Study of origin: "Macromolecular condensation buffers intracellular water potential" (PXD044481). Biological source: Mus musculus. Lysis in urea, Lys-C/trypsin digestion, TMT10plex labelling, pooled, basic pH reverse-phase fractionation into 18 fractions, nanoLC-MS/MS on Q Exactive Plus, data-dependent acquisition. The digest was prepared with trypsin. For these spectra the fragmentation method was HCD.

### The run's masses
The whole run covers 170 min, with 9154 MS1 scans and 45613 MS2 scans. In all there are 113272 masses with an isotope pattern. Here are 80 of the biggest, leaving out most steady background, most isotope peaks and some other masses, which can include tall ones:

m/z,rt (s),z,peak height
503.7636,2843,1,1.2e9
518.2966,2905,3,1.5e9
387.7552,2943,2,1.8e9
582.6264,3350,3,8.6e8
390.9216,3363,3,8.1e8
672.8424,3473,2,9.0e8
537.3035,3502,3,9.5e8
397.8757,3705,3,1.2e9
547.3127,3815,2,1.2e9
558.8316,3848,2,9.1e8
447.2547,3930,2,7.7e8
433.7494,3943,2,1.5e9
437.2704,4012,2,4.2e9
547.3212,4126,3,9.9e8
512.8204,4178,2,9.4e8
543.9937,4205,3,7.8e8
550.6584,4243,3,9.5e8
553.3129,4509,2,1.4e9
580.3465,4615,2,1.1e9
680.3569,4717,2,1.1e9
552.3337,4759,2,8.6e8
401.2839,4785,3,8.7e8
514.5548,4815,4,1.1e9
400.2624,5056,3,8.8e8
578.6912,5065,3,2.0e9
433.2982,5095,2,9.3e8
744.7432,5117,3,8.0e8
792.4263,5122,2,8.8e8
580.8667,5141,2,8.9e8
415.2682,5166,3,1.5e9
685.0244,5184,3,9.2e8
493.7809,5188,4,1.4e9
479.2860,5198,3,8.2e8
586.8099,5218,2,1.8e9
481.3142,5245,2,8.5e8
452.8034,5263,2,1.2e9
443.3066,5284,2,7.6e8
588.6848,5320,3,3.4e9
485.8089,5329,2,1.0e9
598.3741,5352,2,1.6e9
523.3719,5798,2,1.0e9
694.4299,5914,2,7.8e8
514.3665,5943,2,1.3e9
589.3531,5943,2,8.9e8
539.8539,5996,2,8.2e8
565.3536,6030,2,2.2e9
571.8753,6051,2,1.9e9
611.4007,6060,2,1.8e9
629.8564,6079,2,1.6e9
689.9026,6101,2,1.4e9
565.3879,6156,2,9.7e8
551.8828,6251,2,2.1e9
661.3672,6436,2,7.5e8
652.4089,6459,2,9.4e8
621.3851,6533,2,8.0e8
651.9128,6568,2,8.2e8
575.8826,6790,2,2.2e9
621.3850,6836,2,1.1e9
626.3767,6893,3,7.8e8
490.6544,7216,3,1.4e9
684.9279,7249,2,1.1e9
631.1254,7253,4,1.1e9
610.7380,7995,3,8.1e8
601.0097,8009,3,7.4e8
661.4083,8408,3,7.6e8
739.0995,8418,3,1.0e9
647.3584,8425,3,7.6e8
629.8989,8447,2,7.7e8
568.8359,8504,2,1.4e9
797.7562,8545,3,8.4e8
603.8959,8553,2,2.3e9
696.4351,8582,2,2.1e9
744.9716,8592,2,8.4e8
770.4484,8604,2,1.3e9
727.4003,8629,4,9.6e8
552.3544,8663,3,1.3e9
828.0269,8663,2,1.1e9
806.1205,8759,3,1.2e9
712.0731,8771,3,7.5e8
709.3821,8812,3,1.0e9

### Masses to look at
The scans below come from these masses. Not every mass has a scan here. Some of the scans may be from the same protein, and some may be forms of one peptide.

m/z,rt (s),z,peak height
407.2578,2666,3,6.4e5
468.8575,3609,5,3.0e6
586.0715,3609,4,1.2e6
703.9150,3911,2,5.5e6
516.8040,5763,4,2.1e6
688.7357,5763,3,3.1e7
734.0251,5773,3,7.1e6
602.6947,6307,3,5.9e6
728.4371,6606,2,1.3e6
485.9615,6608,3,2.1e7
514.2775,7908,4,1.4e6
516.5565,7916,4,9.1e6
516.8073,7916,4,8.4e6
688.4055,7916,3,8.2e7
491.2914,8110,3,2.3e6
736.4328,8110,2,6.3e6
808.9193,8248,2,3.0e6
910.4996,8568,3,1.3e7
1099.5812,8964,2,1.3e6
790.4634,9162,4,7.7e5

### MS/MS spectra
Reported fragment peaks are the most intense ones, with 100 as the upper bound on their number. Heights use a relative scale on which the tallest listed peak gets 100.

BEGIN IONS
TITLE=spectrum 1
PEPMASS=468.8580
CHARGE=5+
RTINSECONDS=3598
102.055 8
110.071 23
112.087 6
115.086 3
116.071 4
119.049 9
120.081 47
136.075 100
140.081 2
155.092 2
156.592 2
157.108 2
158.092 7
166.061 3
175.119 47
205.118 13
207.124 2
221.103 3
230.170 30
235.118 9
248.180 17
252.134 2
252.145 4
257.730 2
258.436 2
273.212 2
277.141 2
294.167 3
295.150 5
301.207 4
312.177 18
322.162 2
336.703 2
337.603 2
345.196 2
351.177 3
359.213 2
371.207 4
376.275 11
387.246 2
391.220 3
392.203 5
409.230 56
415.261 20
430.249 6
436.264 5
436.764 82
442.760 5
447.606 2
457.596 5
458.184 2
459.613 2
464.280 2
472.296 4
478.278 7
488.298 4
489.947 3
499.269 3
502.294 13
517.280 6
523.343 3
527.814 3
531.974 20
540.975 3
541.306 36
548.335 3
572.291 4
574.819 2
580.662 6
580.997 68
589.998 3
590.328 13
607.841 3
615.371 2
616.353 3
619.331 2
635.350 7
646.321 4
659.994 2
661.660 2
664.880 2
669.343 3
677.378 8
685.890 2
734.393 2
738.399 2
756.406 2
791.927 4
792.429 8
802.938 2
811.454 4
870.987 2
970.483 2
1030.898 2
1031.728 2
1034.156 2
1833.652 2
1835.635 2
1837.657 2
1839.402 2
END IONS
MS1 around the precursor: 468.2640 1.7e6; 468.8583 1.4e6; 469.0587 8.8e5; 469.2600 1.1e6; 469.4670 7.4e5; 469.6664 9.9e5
Ranking:
  [TMT6plex]-AESEK[TMT6plex]PNRPPGFYPHR (prob. 0.99)
From: tRNA endonuclease ANKZF1 (Ankzf1, Q80UU1)
Assigned peaks:
102.055  Imm-E
110.071  Imm-H
112.087  Imm-R-NH3
120.081  Imm-F
136.075  Imm-Y
156.592  y_2²⁺
157.108  y_1-H2O
158.092  y_1-NH3
175.119  y_1
205.118  y_3²⁺
207.124  internal PH-CO
230.170  whole tag
235.118  internal PH
252.134  internal PPG
273.212  a_1
294.167  y_2-H2O
295.150  y_2-NH3
301.207  b_1
312.177  y_2
391.220  y_3-H2O
392.203  y_3-NH3
409.230  y_3
430.249  b_2
457.596  b_8³⁺
489.947  b_9³⁺
499.269  b_3-H2O
502.294  b_5²⁺
517.280  b_3
541.306  b_11³⁺
572.291  y_4
590.328  b_12³⁺
607.841  b_7²⁺
619.331  internal PNRPPG
646.321  b_4
669.343  y_11²⁺
677.378  b_8-NH3²⁺
685.890  b_8²⁺
802.938  b_11-NH3²⁺
811.454  b_11²⁺
970.483  y_8

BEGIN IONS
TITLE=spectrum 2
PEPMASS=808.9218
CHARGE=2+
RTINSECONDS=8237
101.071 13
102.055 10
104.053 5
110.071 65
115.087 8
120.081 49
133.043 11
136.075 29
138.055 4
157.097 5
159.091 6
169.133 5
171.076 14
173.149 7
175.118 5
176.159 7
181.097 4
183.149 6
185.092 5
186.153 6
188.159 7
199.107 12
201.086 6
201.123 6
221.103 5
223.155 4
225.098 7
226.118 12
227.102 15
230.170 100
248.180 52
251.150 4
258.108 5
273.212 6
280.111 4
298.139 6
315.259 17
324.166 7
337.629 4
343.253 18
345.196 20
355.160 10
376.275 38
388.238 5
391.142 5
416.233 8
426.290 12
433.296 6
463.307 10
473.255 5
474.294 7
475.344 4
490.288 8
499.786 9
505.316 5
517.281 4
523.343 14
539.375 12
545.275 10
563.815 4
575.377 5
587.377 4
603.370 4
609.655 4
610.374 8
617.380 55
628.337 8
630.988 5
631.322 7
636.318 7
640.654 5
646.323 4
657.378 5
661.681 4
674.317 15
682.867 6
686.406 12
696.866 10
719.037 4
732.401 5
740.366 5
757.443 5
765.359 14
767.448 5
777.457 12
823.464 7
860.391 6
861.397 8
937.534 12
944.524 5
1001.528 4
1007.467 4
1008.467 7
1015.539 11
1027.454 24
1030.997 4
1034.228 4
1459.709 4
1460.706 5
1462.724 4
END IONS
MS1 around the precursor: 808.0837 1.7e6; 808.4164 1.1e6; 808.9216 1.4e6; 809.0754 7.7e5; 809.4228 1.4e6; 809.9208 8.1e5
Ranking:
  [TMT6plex]-DAEEWFFSK[TMT6plex] (prob. 0.99)
From: Keratin, type I cytoskeletal 14 (Krt14, Q61781) (or a close relative), a common contaminant
Assigned peaks:
102.055  Imm-E
120.081  Imm-F
159.091  Imm-W
230.170  whole tag
345.196  b_1
376.275  y_1
388.238  a_2
416.233  b_2
463.307  y_2
517.281  a_3
545.275  b_3
610.374  y_3
646.323  a_4
674.317  b_4
757.443  y_4
860.391  b_5
1007.467  b_6

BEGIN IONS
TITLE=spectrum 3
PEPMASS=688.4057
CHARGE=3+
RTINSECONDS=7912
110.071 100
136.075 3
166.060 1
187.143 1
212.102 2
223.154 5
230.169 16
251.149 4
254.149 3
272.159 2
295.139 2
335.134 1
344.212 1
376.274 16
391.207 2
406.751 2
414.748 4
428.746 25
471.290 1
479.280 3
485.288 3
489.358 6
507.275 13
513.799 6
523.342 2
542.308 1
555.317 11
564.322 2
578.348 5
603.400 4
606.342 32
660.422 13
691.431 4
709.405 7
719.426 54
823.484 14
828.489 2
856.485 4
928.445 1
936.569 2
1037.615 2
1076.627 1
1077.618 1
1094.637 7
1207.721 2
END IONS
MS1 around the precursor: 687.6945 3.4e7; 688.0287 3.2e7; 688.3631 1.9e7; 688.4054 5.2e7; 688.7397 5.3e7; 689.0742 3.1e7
Ranking:
  [TMT6plex]-GGYVLHIGTIYGNLK[TMT6plex] (prob. 0.99)
From: Alanine--tRNA ligase, cytoplasmic (Aars1, Q8BGQ7)
Assigned peaks:
110.071  Imm-H
136.075  Imm-Y
223.154  internal LH-CO
230.169  whole tag
251.149  internal LH
254.149  internal IGT-H2O
272.159  internal IGT
335.134  internal YGN
344.212  b_2
376.274  y_1
428.746  b_6²⁺
479.280  a_3
485.288  b_7²⁺
489.358  y_2
507.275  b_3
513.799  b_8²⁺
555.317  b_9-H2O²⁺
564.322  b_9²⁺
578.348  a_4
603.400  y_3
606.342  b_4
660.422  y_4
691.431  a_5
719.426  b_5
823.484  y_5
828.489  a_6
856.485  b_6
936.569  y_6
1037.615  y_7
1076.627  y_8-H2O
1077.618  y_8-NH3
1094.637  y_8
1207.721  y_9

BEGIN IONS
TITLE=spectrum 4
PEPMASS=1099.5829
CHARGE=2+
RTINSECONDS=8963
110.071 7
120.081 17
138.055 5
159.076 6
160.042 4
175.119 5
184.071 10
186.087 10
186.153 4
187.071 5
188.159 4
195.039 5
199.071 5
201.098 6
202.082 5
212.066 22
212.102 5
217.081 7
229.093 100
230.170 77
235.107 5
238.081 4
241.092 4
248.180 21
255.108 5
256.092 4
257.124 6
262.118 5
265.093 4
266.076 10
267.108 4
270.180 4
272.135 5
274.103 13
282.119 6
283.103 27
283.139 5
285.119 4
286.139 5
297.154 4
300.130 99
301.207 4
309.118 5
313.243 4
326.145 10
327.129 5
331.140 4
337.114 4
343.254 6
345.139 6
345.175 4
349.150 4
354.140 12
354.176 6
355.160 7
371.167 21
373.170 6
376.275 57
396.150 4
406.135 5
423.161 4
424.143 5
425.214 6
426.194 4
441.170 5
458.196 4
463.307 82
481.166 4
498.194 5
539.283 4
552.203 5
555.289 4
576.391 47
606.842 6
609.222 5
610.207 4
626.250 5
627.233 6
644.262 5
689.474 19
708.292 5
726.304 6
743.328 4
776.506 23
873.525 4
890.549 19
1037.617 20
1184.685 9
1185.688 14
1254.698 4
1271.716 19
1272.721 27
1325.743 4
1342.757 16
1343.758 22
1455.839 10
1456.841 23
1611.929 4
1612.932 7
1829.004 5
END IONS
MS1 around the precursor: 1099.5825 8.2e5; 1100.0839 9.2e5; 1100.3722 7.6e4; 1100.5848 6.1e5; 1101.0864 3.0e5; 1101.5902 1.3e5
Ranking: unidentified

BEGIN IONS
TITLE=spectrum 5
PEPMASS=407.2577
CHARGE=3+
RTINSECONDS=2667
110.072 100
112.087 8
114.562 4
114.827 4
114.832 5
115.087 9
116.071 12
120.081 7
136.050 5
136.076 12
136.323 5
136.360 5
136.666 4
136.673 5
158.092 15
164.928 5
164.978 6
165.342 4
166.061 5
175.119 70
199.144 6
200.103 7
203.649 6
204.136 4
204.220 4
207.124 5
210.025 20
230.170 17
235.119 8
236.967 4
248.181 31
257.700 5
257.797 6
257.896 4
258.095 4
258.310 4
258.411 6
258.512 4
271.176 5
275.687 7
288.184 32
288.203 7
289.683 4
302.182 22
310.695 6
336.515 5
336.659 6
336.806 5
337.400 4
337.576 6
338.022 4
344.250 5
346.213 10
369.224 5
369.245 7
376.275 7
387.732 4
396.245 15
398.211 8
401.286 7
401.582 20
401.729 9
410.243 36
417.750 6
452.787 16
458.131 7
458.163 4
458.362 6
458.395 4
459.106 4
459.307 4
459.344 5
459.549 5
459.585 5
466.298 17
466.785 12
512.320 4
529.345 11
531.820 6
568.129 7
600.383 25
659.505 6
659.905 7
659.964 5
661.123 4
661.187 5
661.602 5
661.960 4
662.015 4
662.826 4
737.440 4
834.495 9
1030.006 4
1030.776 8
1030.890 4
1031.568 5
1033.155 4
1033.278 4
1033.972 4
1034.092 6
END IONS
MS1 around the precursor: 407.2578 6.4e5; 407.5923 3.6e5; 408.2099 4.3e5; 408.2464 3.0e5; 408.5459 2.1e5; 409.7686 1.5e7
Ranking:
  [TMT6plex]-RPHAQLLR (prob. 0.99)
From: Protein ADM2 (Adm2, Q7TNK8)
Assigned peaks:
110.072  Imm-H
112.087  Imm-R-NH3
158.092  y_1-NH3
175.119  y_1
200.103  internal AQ
207.124  internal PH-CO
230.170  whole tag
235.119  internal PH
271.176  y_2-NH3
288.203  y_2
302.182  b_3-NH3²⁺
310.695  b_3²⁺
346.213  b_4²⁺
369.224  y_6²⁺
401.286  y_3
401.582  precursor-NH3³⁺
401.729  b_5-NH3²⁺
410.243  b_5²⁺
417.750  y_7²⁺
466.298  b_2-NH3
466.785  b_6²⁺
512.320  y_4-NH3
529.345  y_4
600.383  y_5
737.440  y_6
834.495  y_7

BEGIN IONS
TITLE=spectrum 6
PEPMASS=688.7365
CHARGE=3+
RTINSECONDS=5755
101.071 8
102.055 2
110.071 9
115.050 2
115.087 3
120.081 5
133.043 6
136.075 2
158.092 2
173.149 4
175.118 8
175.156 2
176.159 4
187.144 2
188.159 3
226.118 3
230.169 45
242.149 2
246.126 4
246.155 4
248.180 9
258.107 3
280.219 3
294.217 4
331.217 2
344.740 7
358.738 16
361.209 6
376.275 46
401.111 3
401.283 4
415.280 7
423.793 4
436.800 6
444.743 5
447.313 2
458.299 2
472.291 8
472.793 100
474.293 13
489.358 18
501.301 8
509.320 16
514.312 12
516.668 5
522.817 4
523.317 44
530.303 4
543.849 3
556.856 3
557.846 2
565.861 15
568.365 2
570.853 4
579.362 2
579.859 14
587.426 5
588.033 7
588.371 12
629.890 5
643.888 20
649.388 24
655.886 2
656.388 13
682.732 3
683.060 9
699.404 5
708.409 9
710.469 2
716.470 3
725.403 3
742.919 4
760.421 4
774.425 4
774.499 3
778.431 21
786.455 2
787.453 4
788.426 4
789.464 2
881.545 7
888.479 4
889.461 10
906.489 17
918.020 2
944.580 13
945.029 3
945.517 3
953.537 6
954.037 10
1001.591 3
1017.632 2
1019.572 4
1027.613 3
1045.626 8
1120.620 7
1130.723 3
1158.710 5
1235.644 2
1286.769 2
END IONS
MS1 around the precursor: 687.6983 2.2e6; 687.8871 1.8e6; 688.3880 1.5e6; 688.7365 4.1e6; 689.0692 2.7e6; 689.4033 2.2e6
Ranking:
  [TMT6plex]-K[TMT6plex]ELDTIQEC[Carbamidomethyl]IK[TMT6plex] (prob. 0.99)
From: Uveal autoantigen with coiled-coil domains and ankyrin repeats (Uaca, Q8CGB3)
Assigned peaks:
101.071  Imm-Q
102.055  Imm-E
133.043  Imm-C(cam)
230.169  whole tag
242.149  internal IQ
258.107  internal QE
294.217  b_1²⁺
358.738  b_2²⁺
376.275  y_1
415.280  b_3²⁺
444.743  y_5-H2O²⁺
472.793  b_4²⁺
489.358  y_2
514.312  b_5-H2O²⁺
523.317  b_5²⁺
570.853  b_6-H2O²⁺
579.859  b_6²⁺
587.426  b_1
643.888  b_7²⁺
649.388  y_3
682.732  precursor-H2O³⁺
683.060  precursor-NH3³⁺
699.404  b_8-H2O²⁺
708.409  b_8²⁺
716.470  b_2
760.421  y_4-H2O
778.431  y_4
788.426  b_9²⁺
888.479  y_5-H2O
889.461  y_5-NH3
906.489  y_5
944.580  b_4
1017.632  a_5
1019.572  y_6
1027.613  b_5-H2O
1045.626  b_5
1120.620  y_7
1158.710  b_6
1235.644  y_8
1286.769  b_7

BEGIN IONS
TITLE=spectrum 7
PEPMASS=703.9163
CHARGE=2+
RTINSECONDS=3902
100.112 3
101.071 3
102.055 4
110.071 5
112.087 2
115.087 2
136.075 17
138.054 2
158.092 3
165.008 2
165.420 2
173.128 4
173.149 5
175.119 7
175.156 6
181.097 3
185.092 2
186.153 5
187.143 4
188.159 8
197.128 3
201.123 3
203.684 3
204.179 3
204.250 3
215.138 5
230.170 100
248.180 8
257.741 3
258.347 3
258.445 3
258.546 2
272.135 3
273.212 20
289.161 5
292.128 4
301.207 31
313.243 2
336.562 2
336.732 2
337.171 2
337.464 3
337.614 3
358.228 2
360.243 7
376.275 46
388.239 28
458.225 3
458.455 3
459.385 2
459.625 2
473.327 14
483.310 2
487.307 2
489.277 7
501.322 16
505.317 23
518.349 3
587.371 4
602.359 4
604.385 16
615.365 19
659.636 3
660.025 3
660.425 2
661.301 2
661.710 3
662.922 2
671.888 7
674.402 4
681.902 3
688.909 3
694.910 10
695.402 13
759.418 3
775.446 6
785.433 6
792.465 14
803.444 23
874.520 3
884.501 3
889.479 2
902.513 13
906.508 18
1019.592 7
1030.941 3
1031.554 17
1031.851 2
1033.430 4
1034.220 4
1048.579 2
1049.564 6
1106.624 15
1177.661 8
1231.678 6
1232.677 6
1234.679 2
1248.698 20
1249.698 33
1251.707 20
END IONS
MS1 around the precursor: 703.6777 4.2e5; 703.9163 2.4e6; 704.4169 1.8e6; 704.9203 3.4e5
Ranking:
  [TMT6plex]-ASLNSTVEK[TMT6plex] (prob. 0.99)
From: Uveal autoantigen with coiled-coil domains and ankyrin repeats (Uaca, Q8CGB3)
Assigned peaks:
102.055  Imm-E
173.128  internal SL-CO
201.123  internal SL
230.170  whole tag
273.212  a_1
301.207  b_1
360.243  a_2
376.275  y_1
388.239  b_2
473.327  a_3
483.310  b_3-H2O
487.307  y_2-H2O
501.322  b_3
505.317  y_2
587.371  a_4
604.385  y_3
615.365  b_4
694.910  precursor-H2O²⁺
695.402  precursor-NH3²⁺
775.446  y_5-NH3
785.433  b_6-H2O
792.465  y_5
803.444  b_6
874.520  a_7
884.501  b_7-H2O
889.479  y_6-NH3
902.513  b_7
906.508  y_6
1019.592  y_7
1031.554  b_8
1106.624  y_8

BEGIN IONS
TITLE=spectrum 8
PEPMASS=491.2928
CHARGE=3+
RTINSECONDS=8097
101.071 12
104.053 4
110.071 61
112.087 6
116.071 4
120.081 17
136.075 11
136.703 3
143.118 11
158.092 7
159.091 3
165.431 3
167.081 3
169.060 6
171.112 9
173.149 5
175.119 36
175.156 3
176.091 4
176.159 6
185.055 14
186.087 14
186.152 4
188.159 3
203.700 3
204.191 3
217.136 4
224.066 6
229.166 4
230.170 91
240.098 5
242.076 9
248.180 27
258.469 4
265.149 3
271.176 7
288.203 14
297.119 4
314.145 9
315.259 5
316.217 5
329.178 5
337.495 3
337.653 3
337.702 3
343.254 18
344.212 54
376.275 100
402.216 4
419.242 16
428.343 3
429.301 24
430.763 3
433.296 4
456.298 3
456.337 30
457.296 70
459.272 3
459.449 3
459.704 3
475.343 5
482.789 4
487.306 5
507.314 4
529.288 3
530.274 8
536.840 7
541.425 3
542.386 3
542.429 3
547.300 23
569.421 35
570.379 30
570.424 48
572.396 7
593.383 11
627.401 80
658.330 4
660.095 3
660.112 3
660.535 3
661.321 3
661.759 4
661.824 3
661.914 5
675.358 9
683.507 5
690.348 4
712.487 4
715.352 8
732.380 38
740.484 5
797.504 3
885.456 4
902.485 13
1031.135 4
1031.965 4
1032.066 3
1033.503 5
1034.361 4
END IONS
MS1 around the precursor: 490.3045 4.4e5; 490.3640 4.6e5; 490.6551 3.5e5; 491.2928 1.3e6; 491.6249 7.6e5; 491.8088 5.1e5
Ranking:
  [TMT6plex]-NLLGLGQQMLR (prob. 0.99)
From: High affinity cationic amino acid transporter 1 (Slc7a1, Q09143)
Assigned peaks:
101.071  Imm-Q
104.053  Imm-M
112.087  Imm-R-NH3
158.092  y_1-NH3
175.119  y_1
230.170  whole tag
271.176  y_2-NH3
288.203  y_2
314.145  internal GQQ
316.217  a_1
344.212  b_1
402.216  y_3-NH3
419.242  y_3
429.301  a_2
457.296  b_2
529.288  y_4-H2O
530.274  y_4-NH3
542.386  a_3
547.300  y_4
570.379  b_3
627.401  b_4
658.330  y_5-NH3
675.358  y_5
712.487  a_5
715.352  y_6-NH3
732.380  y_6
740.484  b_5
797.504  b_6
885.456  y_8-NH3
902.485  y_8

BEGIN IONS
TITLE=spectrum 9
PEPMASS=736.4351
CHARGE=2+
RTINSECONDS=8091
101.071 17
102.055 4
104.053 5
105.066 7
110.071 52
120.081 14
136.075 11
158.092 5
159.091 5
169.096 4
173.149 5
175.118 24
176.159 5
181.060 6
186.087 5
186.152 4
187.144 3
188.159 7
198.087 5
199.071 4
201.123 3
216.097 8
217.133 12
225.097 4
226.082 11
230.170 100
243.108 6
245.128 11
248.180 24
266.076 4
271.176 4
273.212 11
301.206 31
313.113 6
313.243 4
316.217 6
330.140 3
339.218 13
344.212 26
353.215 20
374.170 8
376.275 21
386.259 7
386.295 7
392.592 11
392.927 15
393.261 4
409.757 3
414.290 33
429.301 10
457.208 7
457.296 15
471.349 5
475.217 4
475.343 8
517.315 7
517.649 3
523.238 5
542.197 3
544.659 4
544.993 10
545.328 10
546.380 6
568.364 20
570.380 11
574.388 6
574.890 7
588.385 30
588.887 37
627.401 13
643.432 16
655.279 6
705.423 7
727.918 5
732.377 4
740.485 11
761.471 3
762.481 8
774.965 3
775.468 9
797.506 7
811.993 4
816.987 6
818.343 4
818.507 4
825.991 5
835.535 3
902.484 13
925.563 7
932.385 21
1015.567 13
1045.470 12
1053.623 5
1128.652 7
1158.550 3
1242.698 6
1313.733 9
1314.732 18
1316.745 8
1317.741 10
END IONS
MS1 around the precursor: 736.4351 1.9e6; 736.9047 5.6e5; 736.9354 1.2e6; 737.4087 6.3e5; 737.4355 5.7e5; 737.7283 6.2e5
The same neutral mass as scan 8, in a different charge state and at about the same time. Recurring here: that scan's b_2, b_3, b_4, b_5, b_6, y_1, y_6 and y_8.
Ranking:
  [TMT6plex]-NLLGLGQQMLR (prob. 0.99)
From: High affinity cationic amino acid transporter 1 (Slc7a1, Q09143)
Assigned peaks:
101.071  Imm-Q
104.053  Imm-M
158.092  y_1-NH3
175.118  y_1
230.170  whole tag
271.176  y_2-NH3
316.217  a_1
344.212  b_1
429.301  a_2
457.296  b_2
570.380  b_3
627.401  b_4
727.918  precursor-NH3²⁺
732.377  y_6
740.485  b_5
797.506  b_6
902.484  y_8
925.563  b_7
1015.567  y_9
1053.623  b_8
1128.652  y_10

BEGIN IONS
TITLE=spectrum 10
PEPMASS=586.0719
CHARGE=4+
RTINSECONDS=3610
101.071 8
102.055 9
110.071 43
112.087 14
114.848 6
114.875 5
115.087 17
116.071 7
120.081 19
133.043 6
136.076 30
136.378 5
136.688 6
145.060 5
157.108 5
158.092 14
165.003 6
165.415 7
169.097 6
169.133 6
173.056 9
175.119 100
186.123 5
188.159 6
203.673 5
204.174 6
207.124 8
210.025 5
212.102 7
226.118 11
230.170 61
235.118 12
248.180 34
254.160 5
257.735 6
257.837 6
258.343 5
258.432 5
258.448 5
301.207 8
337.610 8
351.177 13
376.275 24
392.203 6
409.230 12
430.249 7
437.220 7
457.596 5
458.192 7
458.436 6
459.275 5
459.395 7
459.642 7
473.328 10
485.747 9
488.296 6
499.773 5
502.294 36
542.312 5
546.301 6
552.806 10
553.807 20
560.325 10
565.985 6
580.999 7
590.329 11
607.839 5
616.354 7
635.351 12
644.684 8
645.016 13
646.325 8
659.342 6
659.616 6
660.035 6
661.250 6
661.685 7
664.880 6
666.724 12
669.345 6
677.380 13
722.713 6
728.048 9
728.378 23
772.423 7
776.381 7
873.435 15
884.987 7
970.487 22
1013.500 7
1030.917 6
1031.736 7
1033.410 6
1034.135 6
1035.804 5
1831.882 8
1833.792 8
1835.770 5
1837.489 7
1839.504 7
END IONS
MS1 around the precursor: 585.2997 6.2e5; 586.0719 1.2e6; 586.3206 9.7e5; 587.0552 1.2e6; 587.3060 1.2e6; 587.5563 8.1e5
Ranking:
  [TMT6plex]-AESEK[TMT6plex]PNRPPGFYPHR isolated at M+1 (prob. 0.99)
From: tRNA endonuclease ANKZF1 (Ankzf1, Q80UU1)
Assigned peaks:
102.055  Imm-E
110.071  Imm-H
112.087  Imm-R-NH3
120.081  Imm-F
136.076  Imm-Y
157.108  y_1-H2O
158.092  y_1-NH3
175.119  y_1
230.170  whole tag
301.207  b_1
392.203  y_3-NH3
409.230  y_3
430.249  b_2
437.220  y_7²⁺
457.596  b_8³⁺
485.747  y_8²⁺
502.294  b_5²⁺
542.312  b_6-NH3²⁺
590.329  b_12³⁺
607.839  b_7²⁺
644.684  b_13³⁺
645.016  b_13³⁺+i
646.325  b_4
669.345  y_11²⁺
677.380  b_8-NH3²⁺
722.713  b_15³⁺
776.381  y_6
873.435  y_7
884.987  b_12²⁺
970.487  y_8

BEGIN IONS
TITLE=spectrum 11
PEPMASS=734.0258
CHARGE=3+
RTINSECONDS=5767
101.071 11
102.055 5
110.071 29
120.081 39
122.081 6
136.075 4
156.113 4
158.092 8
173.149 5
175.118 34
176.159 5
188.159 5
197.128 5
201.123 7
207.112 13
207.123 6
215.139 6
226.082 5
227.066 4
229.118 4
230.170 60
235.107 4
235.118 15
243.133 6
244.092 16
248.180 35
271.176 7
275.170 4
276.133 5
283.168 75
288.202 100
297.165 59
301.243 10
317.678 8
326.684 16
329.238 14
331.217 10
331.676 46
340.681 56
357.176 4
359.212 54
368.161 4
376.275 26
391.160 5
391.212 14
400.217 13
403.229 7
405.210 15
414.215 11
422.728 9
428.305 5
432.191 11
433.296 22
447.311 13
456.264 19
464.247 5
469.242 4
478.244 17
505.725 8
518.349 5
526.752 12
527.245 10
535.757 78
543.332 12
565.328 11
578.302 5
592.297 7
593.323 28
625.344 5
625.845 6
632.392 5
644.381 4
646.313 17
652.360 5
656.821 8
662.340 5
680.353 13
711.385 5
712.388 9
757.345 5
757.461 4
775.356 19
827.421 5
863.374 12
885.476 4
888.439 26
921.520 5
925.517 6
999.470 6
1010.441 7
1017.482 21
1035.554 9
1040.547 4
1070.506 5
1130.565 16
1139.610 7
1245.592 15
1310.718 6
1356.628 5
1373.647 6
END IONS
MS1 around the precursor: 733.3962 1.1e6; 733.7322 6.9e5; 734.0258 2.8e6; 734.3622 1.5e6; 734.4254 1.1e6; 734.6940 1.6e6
Ranking:
  [TMT6plex]-EPHSFQDLEIENEDLR (prob. 0.99)
From: Uveal autoantigen with coiled-coil domains and ankyrin repeats (Uaca, Q8CGB3)
Assigned peaks:
101.071  Imm-Q
102.055  Imm-E
110.071  Imm-H
120.081  Imm-F
158.092  y_1-NH3
175.118  y_1
201.123  internal DL-CO
207.112  internal SF-CO
207.123  internal PH-CO
215.139  internal LE-CO
229.118  internal DL
230.170  whole tag
235.107  internal SF
235.118  internal PH
243.133  internal LE
244.092  internal QD
271.176  y_2-NH3
276.133  internal FQ
288.202  y_2
297.165  b_3²⁺
331.217  a_1
331.676  b_4-H2O²⁺
340.681  b_4²⁺
357.176  internal QDL
359.212  b_1
391.160  internal FQD
403.229  y_3
405.210  b_5-H2O²⁺
414.215  b_5²⁺
456.264  b_2
469.242  b_6-H2O²⁺
478.244  b_6²⁺
526.752  b_7-H2O²⁺
527.245  b_7-NH3²⁺
535.757  b_7²⁺
565.328  a_3
592.297  b_8²⁺
593.323  b_3
646.313  y_5
652.360  a_4
656.821  b_9²⁺
662.340  b_4-H2O
680.353  b_4
757.345  y_6-H2O
775.356  y_6
827.421  b_5
888.439  y_7
999.470  y_8-H2O
1017.482  y_8
1070.506  b_7
1130.565  y_9
1245.592  y_10
1356.628  y_11-NH3
1373.647  y_11
Probably mixed in: [TMT6plex]-VVDTLYDGK[TMT6plex]/2 at m/z 734.42, with y_1 376.275, b_2 428.305, y_2 433.296, b_3 543.332, b_4 644.381, y_4 711.385, b_5 757.461, y_6 925.517, b_7 1035.554, y_7 1040.547, y_8 1139.610

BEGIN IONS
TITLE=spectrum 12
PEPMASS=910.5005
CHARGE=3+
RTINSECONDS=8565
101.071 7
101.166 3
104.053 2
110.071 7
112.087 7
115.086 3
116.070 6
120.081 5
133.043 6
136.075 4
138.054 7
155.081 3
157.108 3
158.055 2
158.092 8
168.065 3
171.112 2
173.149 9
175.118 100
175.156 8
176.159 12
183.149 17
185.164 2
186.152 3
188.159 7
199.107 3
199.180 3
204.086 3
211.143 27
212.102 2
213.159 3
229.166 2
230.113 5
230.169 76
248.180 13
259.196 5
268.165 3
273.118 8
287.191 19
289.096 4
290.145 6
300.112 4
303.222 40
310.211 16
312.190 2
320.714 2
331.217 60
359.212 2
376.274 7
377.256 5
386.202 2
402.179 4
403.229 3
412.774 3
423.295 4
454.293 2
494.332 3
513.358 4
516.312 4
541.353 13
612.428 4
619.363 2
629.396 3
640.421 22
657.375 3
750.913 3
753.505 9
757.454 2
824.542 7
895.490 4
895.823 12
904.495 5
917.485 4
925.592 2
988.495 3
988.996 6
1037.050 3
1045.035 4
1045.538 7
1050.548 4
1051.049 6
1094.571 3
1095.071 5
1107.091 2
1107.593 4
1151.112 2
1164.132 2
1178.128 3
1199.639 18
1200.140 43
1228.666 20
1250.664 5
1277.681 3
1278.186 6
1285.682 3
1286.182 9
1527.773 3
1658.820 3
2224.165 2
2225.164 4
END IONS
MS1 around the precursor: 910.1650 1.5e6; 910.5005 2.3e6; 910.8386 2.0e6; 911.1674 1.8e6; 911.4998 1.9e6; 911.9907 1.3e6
Ranking:
  [TMT6plex]-TPLVLATQMC[Carbamidomethyl]RPTIC[Carbamidomethyl]QLLIDR isolated at M+1 (prob. 0.99)
From: Uveal autoantigen with coiled-coil domains and ankyrin repeats (Uaca, Q8CGB3)
Assigned peaks:
101.071  Imm-Q
104.053  Imm-M
112.087  Imm-R-NH3
133.043  Imm-C(cam)
157.108  y_1-H2O
158.092  y_1-NH3
171.112  internal PT-CO
175.118  y_1
183.149  internal PL-CO
185.164  internal LV-CO
199.107  internal PT
211.143  internal PL
212.102  internal TQ-H2O
213.159  internal LV
230.113  internal TQ
230.169  whole tag
273.118  y_2-NH3
289.096  internal C[Carbamidomethyl]Q
290.145  y_2
303.222  a_1
310.211  internal PLV
312.190  internal PTI
331.217  b_1
386.202  y_3-NH3
402.179  internal IC[Carbamidomethyl]Q
403.229  y_3
423.295  internal PLVL
494.332  internal PLVLA
513.358  a_3
516.312  y_4
541.353  b_3
612.428  a_4
629.396  y_5
640.421  b_4
750.913  b_11²⁺
753.505  b_5
757.454  y_6
824.542  b_6
904.495  precursor-NH3³⁺
917.485  y_7
925.592  b_7
988.495  y_16²⁺
988.996  y_16²⁺+i
1045.035  y_17²⁺
1045.538  y_17²⁺+i
1050.548  b_16²⁺
1051.049  b_16²⁺+i
1094.571  y_18²⁺
1095.071  y_18²⁺+i
1107.091  b_17²⁺
1107.593  b_17²⁺+i
1151.112  y_19²⁺
1199.639  y_20²⁺
1200.140  y_20²⁺+i
1228.666  y_10
1277.681  b_20²⁺
1278.186  b_20²⁺+i
1527.773  y_12-NH3
1658.820  y_13-NH3

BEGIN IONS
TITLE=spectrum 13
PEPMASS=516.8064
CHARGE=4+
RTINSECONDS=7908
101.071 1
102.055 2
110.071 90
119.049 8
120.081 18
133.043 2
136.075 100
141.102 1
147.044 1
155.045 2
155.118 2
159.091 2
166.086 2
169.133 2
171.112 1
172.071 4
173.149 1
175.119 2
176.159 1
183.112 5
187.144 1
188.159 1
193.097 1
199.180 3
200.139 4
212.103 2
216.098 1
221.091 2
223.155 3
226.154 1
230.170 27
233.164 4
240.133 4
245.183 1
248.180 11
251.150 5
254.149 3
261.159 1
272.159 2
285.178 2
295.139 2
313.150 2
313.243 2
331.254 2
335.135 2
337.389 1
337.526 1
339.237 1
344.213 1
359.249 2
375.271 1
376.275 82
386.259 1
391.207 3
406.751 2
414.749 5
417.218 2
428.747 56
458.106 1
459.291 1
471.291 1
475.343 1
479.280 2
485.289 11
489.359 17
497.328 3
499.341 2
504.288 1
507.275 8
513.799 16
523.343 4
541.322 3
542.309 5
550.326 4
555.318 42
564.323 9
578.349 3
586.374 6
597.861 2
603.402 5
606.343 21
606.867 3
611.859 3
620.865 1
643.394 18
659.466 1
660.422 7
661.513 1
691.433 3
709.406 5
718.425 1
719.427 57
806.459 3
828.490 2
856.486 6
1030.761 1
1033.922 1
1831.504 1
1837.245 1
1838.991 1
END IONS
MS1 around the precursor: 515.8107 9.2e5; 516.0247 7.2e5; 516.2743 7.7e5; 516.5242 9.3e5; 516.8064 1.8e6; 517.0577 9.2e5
Ranking:
  [TMT6plex]-GGYVLHIGTIYGNLK[TMT6plex] isolated at M+1 (prob. 0.99)
From: Alanine--tRNA ligase, cytoplasmic (Aars1, Q8BGQ7)
Assigned peaks:
110.071  Imm-H
136.075  Imm-Y
171.112  internal IG
172.071  internal GN
193.097  internal GY-CO
221.091  internal GY
223.155  internal LH-CO
230.170  whole tag
245.183  y_2²⁺
251.150  internal LH
254.149  internal IGT-H2O
272.159  internal IGT
335.135  internal YGN
344.213  b_2
359.249  y_1-NH3
376.275  y_1
428.747  b_6²⁺
479.280  a_3
485.289  b_7²⁺
489.359  y_2
507.275  b_3
513.799  b_8²⁺
555.318  b_9-H2O²⁺
564.323  b_9²⁺
578.349  a_4
586.374  y_3-NH3
603.402  y_3
606.343  b_4
611.859  b_10-H2O²⁺
620.865  b_10²⁺
643.394  y_4-NH3
660.422  y_4
691.433  a_5
719.427  b_5
806.459  y_5-NH3
828.490  a_6
856.486  b_6

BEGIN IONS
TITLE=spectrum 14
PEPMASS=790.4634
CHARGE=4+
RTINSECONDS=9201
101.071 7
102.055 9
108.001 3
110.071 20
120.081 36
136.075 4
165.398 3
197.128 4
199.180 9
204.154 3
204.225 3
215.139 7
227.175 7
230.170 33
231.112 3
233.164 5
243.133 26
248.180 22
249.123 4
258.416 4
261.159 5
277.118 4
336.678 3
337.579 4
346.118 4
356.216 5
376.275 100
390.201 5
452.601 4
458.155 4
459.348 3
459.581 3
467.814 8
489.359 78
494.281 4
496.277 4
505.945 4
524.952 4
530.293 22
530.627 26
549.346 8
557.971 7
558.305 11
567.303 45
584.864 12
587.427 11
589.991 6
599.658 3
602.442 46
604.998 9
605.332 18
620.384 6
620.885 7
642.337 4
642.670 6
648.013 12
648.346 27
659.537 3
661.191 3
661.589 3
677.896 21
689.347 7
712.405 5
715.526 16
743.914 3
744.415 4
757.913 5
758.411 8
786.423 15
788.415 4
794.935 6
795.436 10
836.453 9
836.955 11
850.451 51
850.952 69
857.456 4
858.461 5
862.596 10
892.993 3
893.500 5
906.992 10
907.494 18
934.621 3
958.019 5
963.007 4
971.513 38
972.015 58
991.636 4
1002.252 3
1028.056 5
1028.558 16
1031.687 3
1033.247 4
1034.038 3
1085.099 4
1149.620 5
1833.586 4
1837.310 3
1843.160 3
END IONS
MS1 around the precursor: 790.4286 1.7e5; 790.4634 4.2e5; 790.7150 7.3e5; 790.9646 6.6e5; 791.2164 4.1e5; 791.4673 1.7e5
Ranking:
  [TMT6plex]-K[TMT6plex]PLHYAADC[Carbamidomethyl]GQLEILEFLLLK[TMT6plex] (prob. 0.99)
From: Myotrophin (Mtpn, P62774)
Assigned peaks:
101.071  Imm-Q
102.055  Imm-E
110.071  Imm-H
120.081  Imm-F
136.075  Imm-Y
199.180  internal IL-CO
215.139  internal LE-CO
227.175  internal IL
230.170  whole tag
233.164  internal FL-CO
243.133  internal LE
249.123  internal EF-CO
261.159  internal FL
277.118  internal EF
346.118  internal C[Carbamidomethyl]GQ
356.216  internal LEI
376.275  y_1
390.201  internal LEF
467.814  b_4²⁺
489.359  y_2
549.346  b_5²⁺
567.303  b_11³⁺
584.864  b_6²⁺
587.427  b_1
602.442  y_3
604.998  b_12³⁺
605.332  b_12³⁺+i
620.384  b_7²⁺
620.885  b_7²⁺+i
648.013  b_13³⁺
648.346  b_13³⁺+i
677.896  b_8²⁺
715.526  y_4
757.913  b_9²⁺
758.411  b_9²⁺+i
786.423  b_10²⁺
850.451  b_11²⁺
850.952  b_11²⁺+i
862.596  y_5
906.992  b_12²⁺
907.494  b_12²⁺+i
934.621  b_4
963.007  b_13-NH3²⁺
971.513  b_13²⁺
972.015  b_13²⁺+i
991.636  y_6
1028.056  b_14²⁺

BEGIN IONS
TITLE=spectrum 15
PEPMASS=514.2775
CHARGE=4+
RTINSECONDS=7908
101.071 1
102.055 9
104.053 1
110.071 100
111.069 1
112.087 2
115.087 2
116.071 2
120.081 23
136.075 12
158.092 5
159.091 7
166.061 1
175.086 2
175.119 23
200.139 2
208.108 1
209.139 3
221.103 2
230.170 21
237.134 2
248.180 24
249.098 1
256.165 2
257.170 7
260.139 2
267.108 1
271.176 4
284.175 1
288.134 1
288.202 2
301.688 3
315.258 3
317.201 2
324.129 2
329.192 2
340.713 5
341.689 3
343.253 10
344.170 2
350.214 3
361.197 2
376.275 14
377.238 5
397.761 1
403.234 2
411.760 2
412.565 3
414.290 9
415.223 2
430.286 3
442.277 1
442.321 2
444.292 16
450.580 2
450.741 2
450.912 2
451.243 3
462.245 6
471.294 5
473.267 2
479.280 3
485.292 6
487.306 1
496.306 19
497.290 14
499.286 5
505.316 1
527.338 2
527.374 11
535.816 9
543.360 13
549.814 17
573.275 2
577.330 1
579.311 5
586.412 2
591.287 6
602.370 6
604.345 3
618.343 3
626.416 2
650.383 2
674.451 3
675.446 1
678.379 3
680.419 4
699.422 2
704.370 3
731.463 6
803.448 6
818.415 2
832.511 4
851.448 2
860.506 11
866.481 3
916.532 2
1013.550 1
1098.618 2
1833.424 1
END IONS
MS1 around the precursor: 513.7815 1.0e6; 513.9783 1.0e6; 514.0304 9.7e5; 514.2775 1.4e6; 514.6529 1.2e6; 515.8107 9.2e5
Ranking:
  [TMT6plex]-SLHDFALHSLMQ[Deamidated]IGPR isolated at M+2 (prob. 0.75)
  [TMT6plex]-SLHDFALHSLMQIGPR isolated at M+3 (prob. 0.10)
  other (prob. 0.15)
From: HEAT repeat-containing protein 5A (Heatr5a, Q5PRF0)
Assigned peaks, assuming the first:
104.053  Imm-M
110.071  Imm-H
112.087  Imm-R-NH3
120.081  Imm-F
158.092  y_1-NH3
175.119  y_1
230.170  whole tag
284.175  b_3²⁺
317.201  b_1
329.192  y_3
341.689  b_4²⁺
415.223  b_5²⁺
430.286  b_2
442.277  y_4
450.741  b_6²⁺
450.912  b_10³⁺
451.243  b_10³⁺+i
1013.550  b_7

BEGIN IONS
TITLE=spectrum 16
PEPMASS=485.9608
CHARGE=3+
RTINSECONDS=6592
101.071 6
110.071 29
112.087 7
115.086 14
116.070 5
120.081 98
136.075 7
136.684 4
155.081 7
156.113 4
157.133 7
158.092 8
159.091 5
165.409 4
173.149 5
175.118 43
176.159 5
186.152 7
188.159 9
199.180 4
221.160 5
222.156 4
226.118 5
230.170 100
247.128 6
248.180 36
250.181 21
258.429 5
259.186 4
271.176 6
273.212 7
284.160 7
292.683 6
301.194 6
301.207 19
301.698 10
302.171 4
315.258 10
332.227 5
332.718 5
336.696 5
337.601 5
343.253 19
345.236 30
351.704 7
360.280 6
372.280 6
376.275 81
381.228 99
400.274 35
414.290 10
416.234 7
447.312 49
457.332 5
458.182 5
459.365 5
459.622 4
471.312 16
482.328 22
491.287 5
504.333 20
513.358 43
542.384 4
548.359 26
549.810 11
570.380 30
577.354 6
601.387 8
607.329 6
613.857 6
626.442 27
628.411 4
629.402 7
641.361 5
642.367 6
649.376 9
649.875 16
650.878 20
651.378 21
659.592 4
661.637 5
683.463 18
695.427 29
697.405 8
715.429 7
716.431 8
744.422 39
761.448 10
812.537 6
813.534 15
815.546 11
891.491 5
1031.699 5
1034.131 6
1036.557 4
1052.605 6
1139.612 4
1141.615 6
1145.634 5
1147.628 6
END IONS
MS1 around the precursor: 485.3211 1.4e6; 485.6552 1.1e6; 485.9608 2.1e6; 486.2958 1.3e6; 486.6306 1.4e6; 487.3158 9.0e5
Ranking:
  [TMT6plex]-LRFDFTAK[TMT6plex] (prob. 0.99)
From: Alanine--tRNA ligase, cytoplasmic (Aars1, Q8BGQ7)
Assigned peaks:
112.087  Imm-R-NH3
120.081  Imm-F
230.170  whole tag
250.181  b_2²⁺
315.258  a_1
343.253  b_1
376.275  y_1
381.228  b_4²⁺
447.312  y_2
482.328  b_2-NH3
548.359  y_3
628.411  b_3-H2O
629.402  b_3-NH3
695.427  y_4
744.422  b_4-NH3
761.448  b_4
891.491  b_5-NH3
Probably mixed in: [TMT6plex]-AVILIGGPQK[TMT6plex]/3 at m/z 485.32, with b_2 400.274, y_2 504.333, b_3 513.358, y_3 601.387, b_4 626.442, y_5 715.429

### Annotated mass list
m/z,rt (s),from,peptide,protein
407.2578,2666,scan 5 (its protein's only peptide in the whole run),[TMT6plex]-RPHAQLLR,Adm2 (rests on one peptide)
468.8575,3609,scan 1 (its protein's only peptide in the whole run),[TMT6plex]-AESEK[TMT6plex]PNRPPGFYPHR,Ankzf1 (rests on one peptide)
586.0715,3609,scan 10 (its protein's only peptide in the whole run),[TMT6plex]-AESEK[TMT6plex]PNRPPGFYPHR isolated at M+1,Ankzf1 (rests on one peptide)
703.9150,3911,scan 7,[TMT6plex]-ASLNSTVEK[TMT6plex],Uaca
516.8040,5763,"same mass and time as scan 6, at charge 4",[TMT6plex]-K[TMT6plex]ELDTIQEC[Carbamidomethyl]IK[TMT6plex],Uaca
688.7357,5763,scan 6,[TMT6plex]-K[TMT6plex]ELDTIQEC[Carbamidomethyl]IK[TMT6plex],Uaca
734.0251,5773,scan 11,[TMT6plex]-EPHSFQDLEIENEDLR,Uaca
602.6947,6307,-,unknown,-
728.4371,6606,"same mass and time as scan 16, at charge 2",[TMT6plex]-LRFDFTAK[TMT6plex],Aars1
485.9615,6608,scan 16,[TMT6plex]-LRFDFTAK[TMT6plex],Aars1
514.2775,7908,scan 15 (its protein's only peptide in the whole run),[TMT6plex]-SLHDFALHSLMQ[Deamidated]IGPR isolated at M+2 (uncertain),Heatr5a (rests on one peptide)
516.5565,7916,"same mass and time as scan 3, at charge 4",[TMT6plex]-GGYVLHIGTIYGNLK[TMT6plex],Aars1
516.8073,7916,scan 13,[TMT6plex]-GGYVLHIGTIYGNLK[TMT6plex] isolated at M+1,Aars1
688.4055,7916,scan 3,[TMT6plex]-GGYVLHIGTIYGNLK[TMT6plex],Aars1
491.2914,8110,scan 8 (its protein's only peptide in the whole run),[TMT6plex]-NLLGLGQQMLR,Slc7a1 (rests on one peptide)
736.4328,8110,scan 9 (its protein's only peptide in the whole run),[TMT6plex]-NLLGLGQQMLR,Slc7a1 (rests on one peptide)
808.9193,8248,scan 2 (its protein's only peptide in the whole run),[TMT6plex]-DAEEWFFSK[TMT6plex],"Krt14 (or a close relative), a contaminant (rests on one peptide)"
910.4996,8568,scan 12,[TMT6plex]-TPLVLATQMC[Carbamidomethyl]RPTIC[Carbamidomethyl]QLLIDR isolated at M+1,Uaca
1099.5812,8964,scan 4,unknown,-
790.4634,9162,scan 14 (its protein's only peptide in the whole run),[TMT6plex]-K[TMT6plex]PLHYAADC[Carbamidomethyl]GQLEILEFLLLK[TMT6plex],Mtpn (rests on one peptide)

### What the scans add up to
- Scans 3, 13 and 16: 2 peptides of Alanine--tRNA ligase, cytoplasmic (Aars1, Q8BGQ7). These scans cover residues 570-584 and 634-641 of its 968 residues.
- Scans 6, 7, 11 and 12: 4 peptides of Uveal autoantigen with coiled-coil domains and ankyrin repeats (Uaca, Q8CGB3). These scans cover residues 171-191, 297-312, 872-880 and 974-984 of its 1411 residues.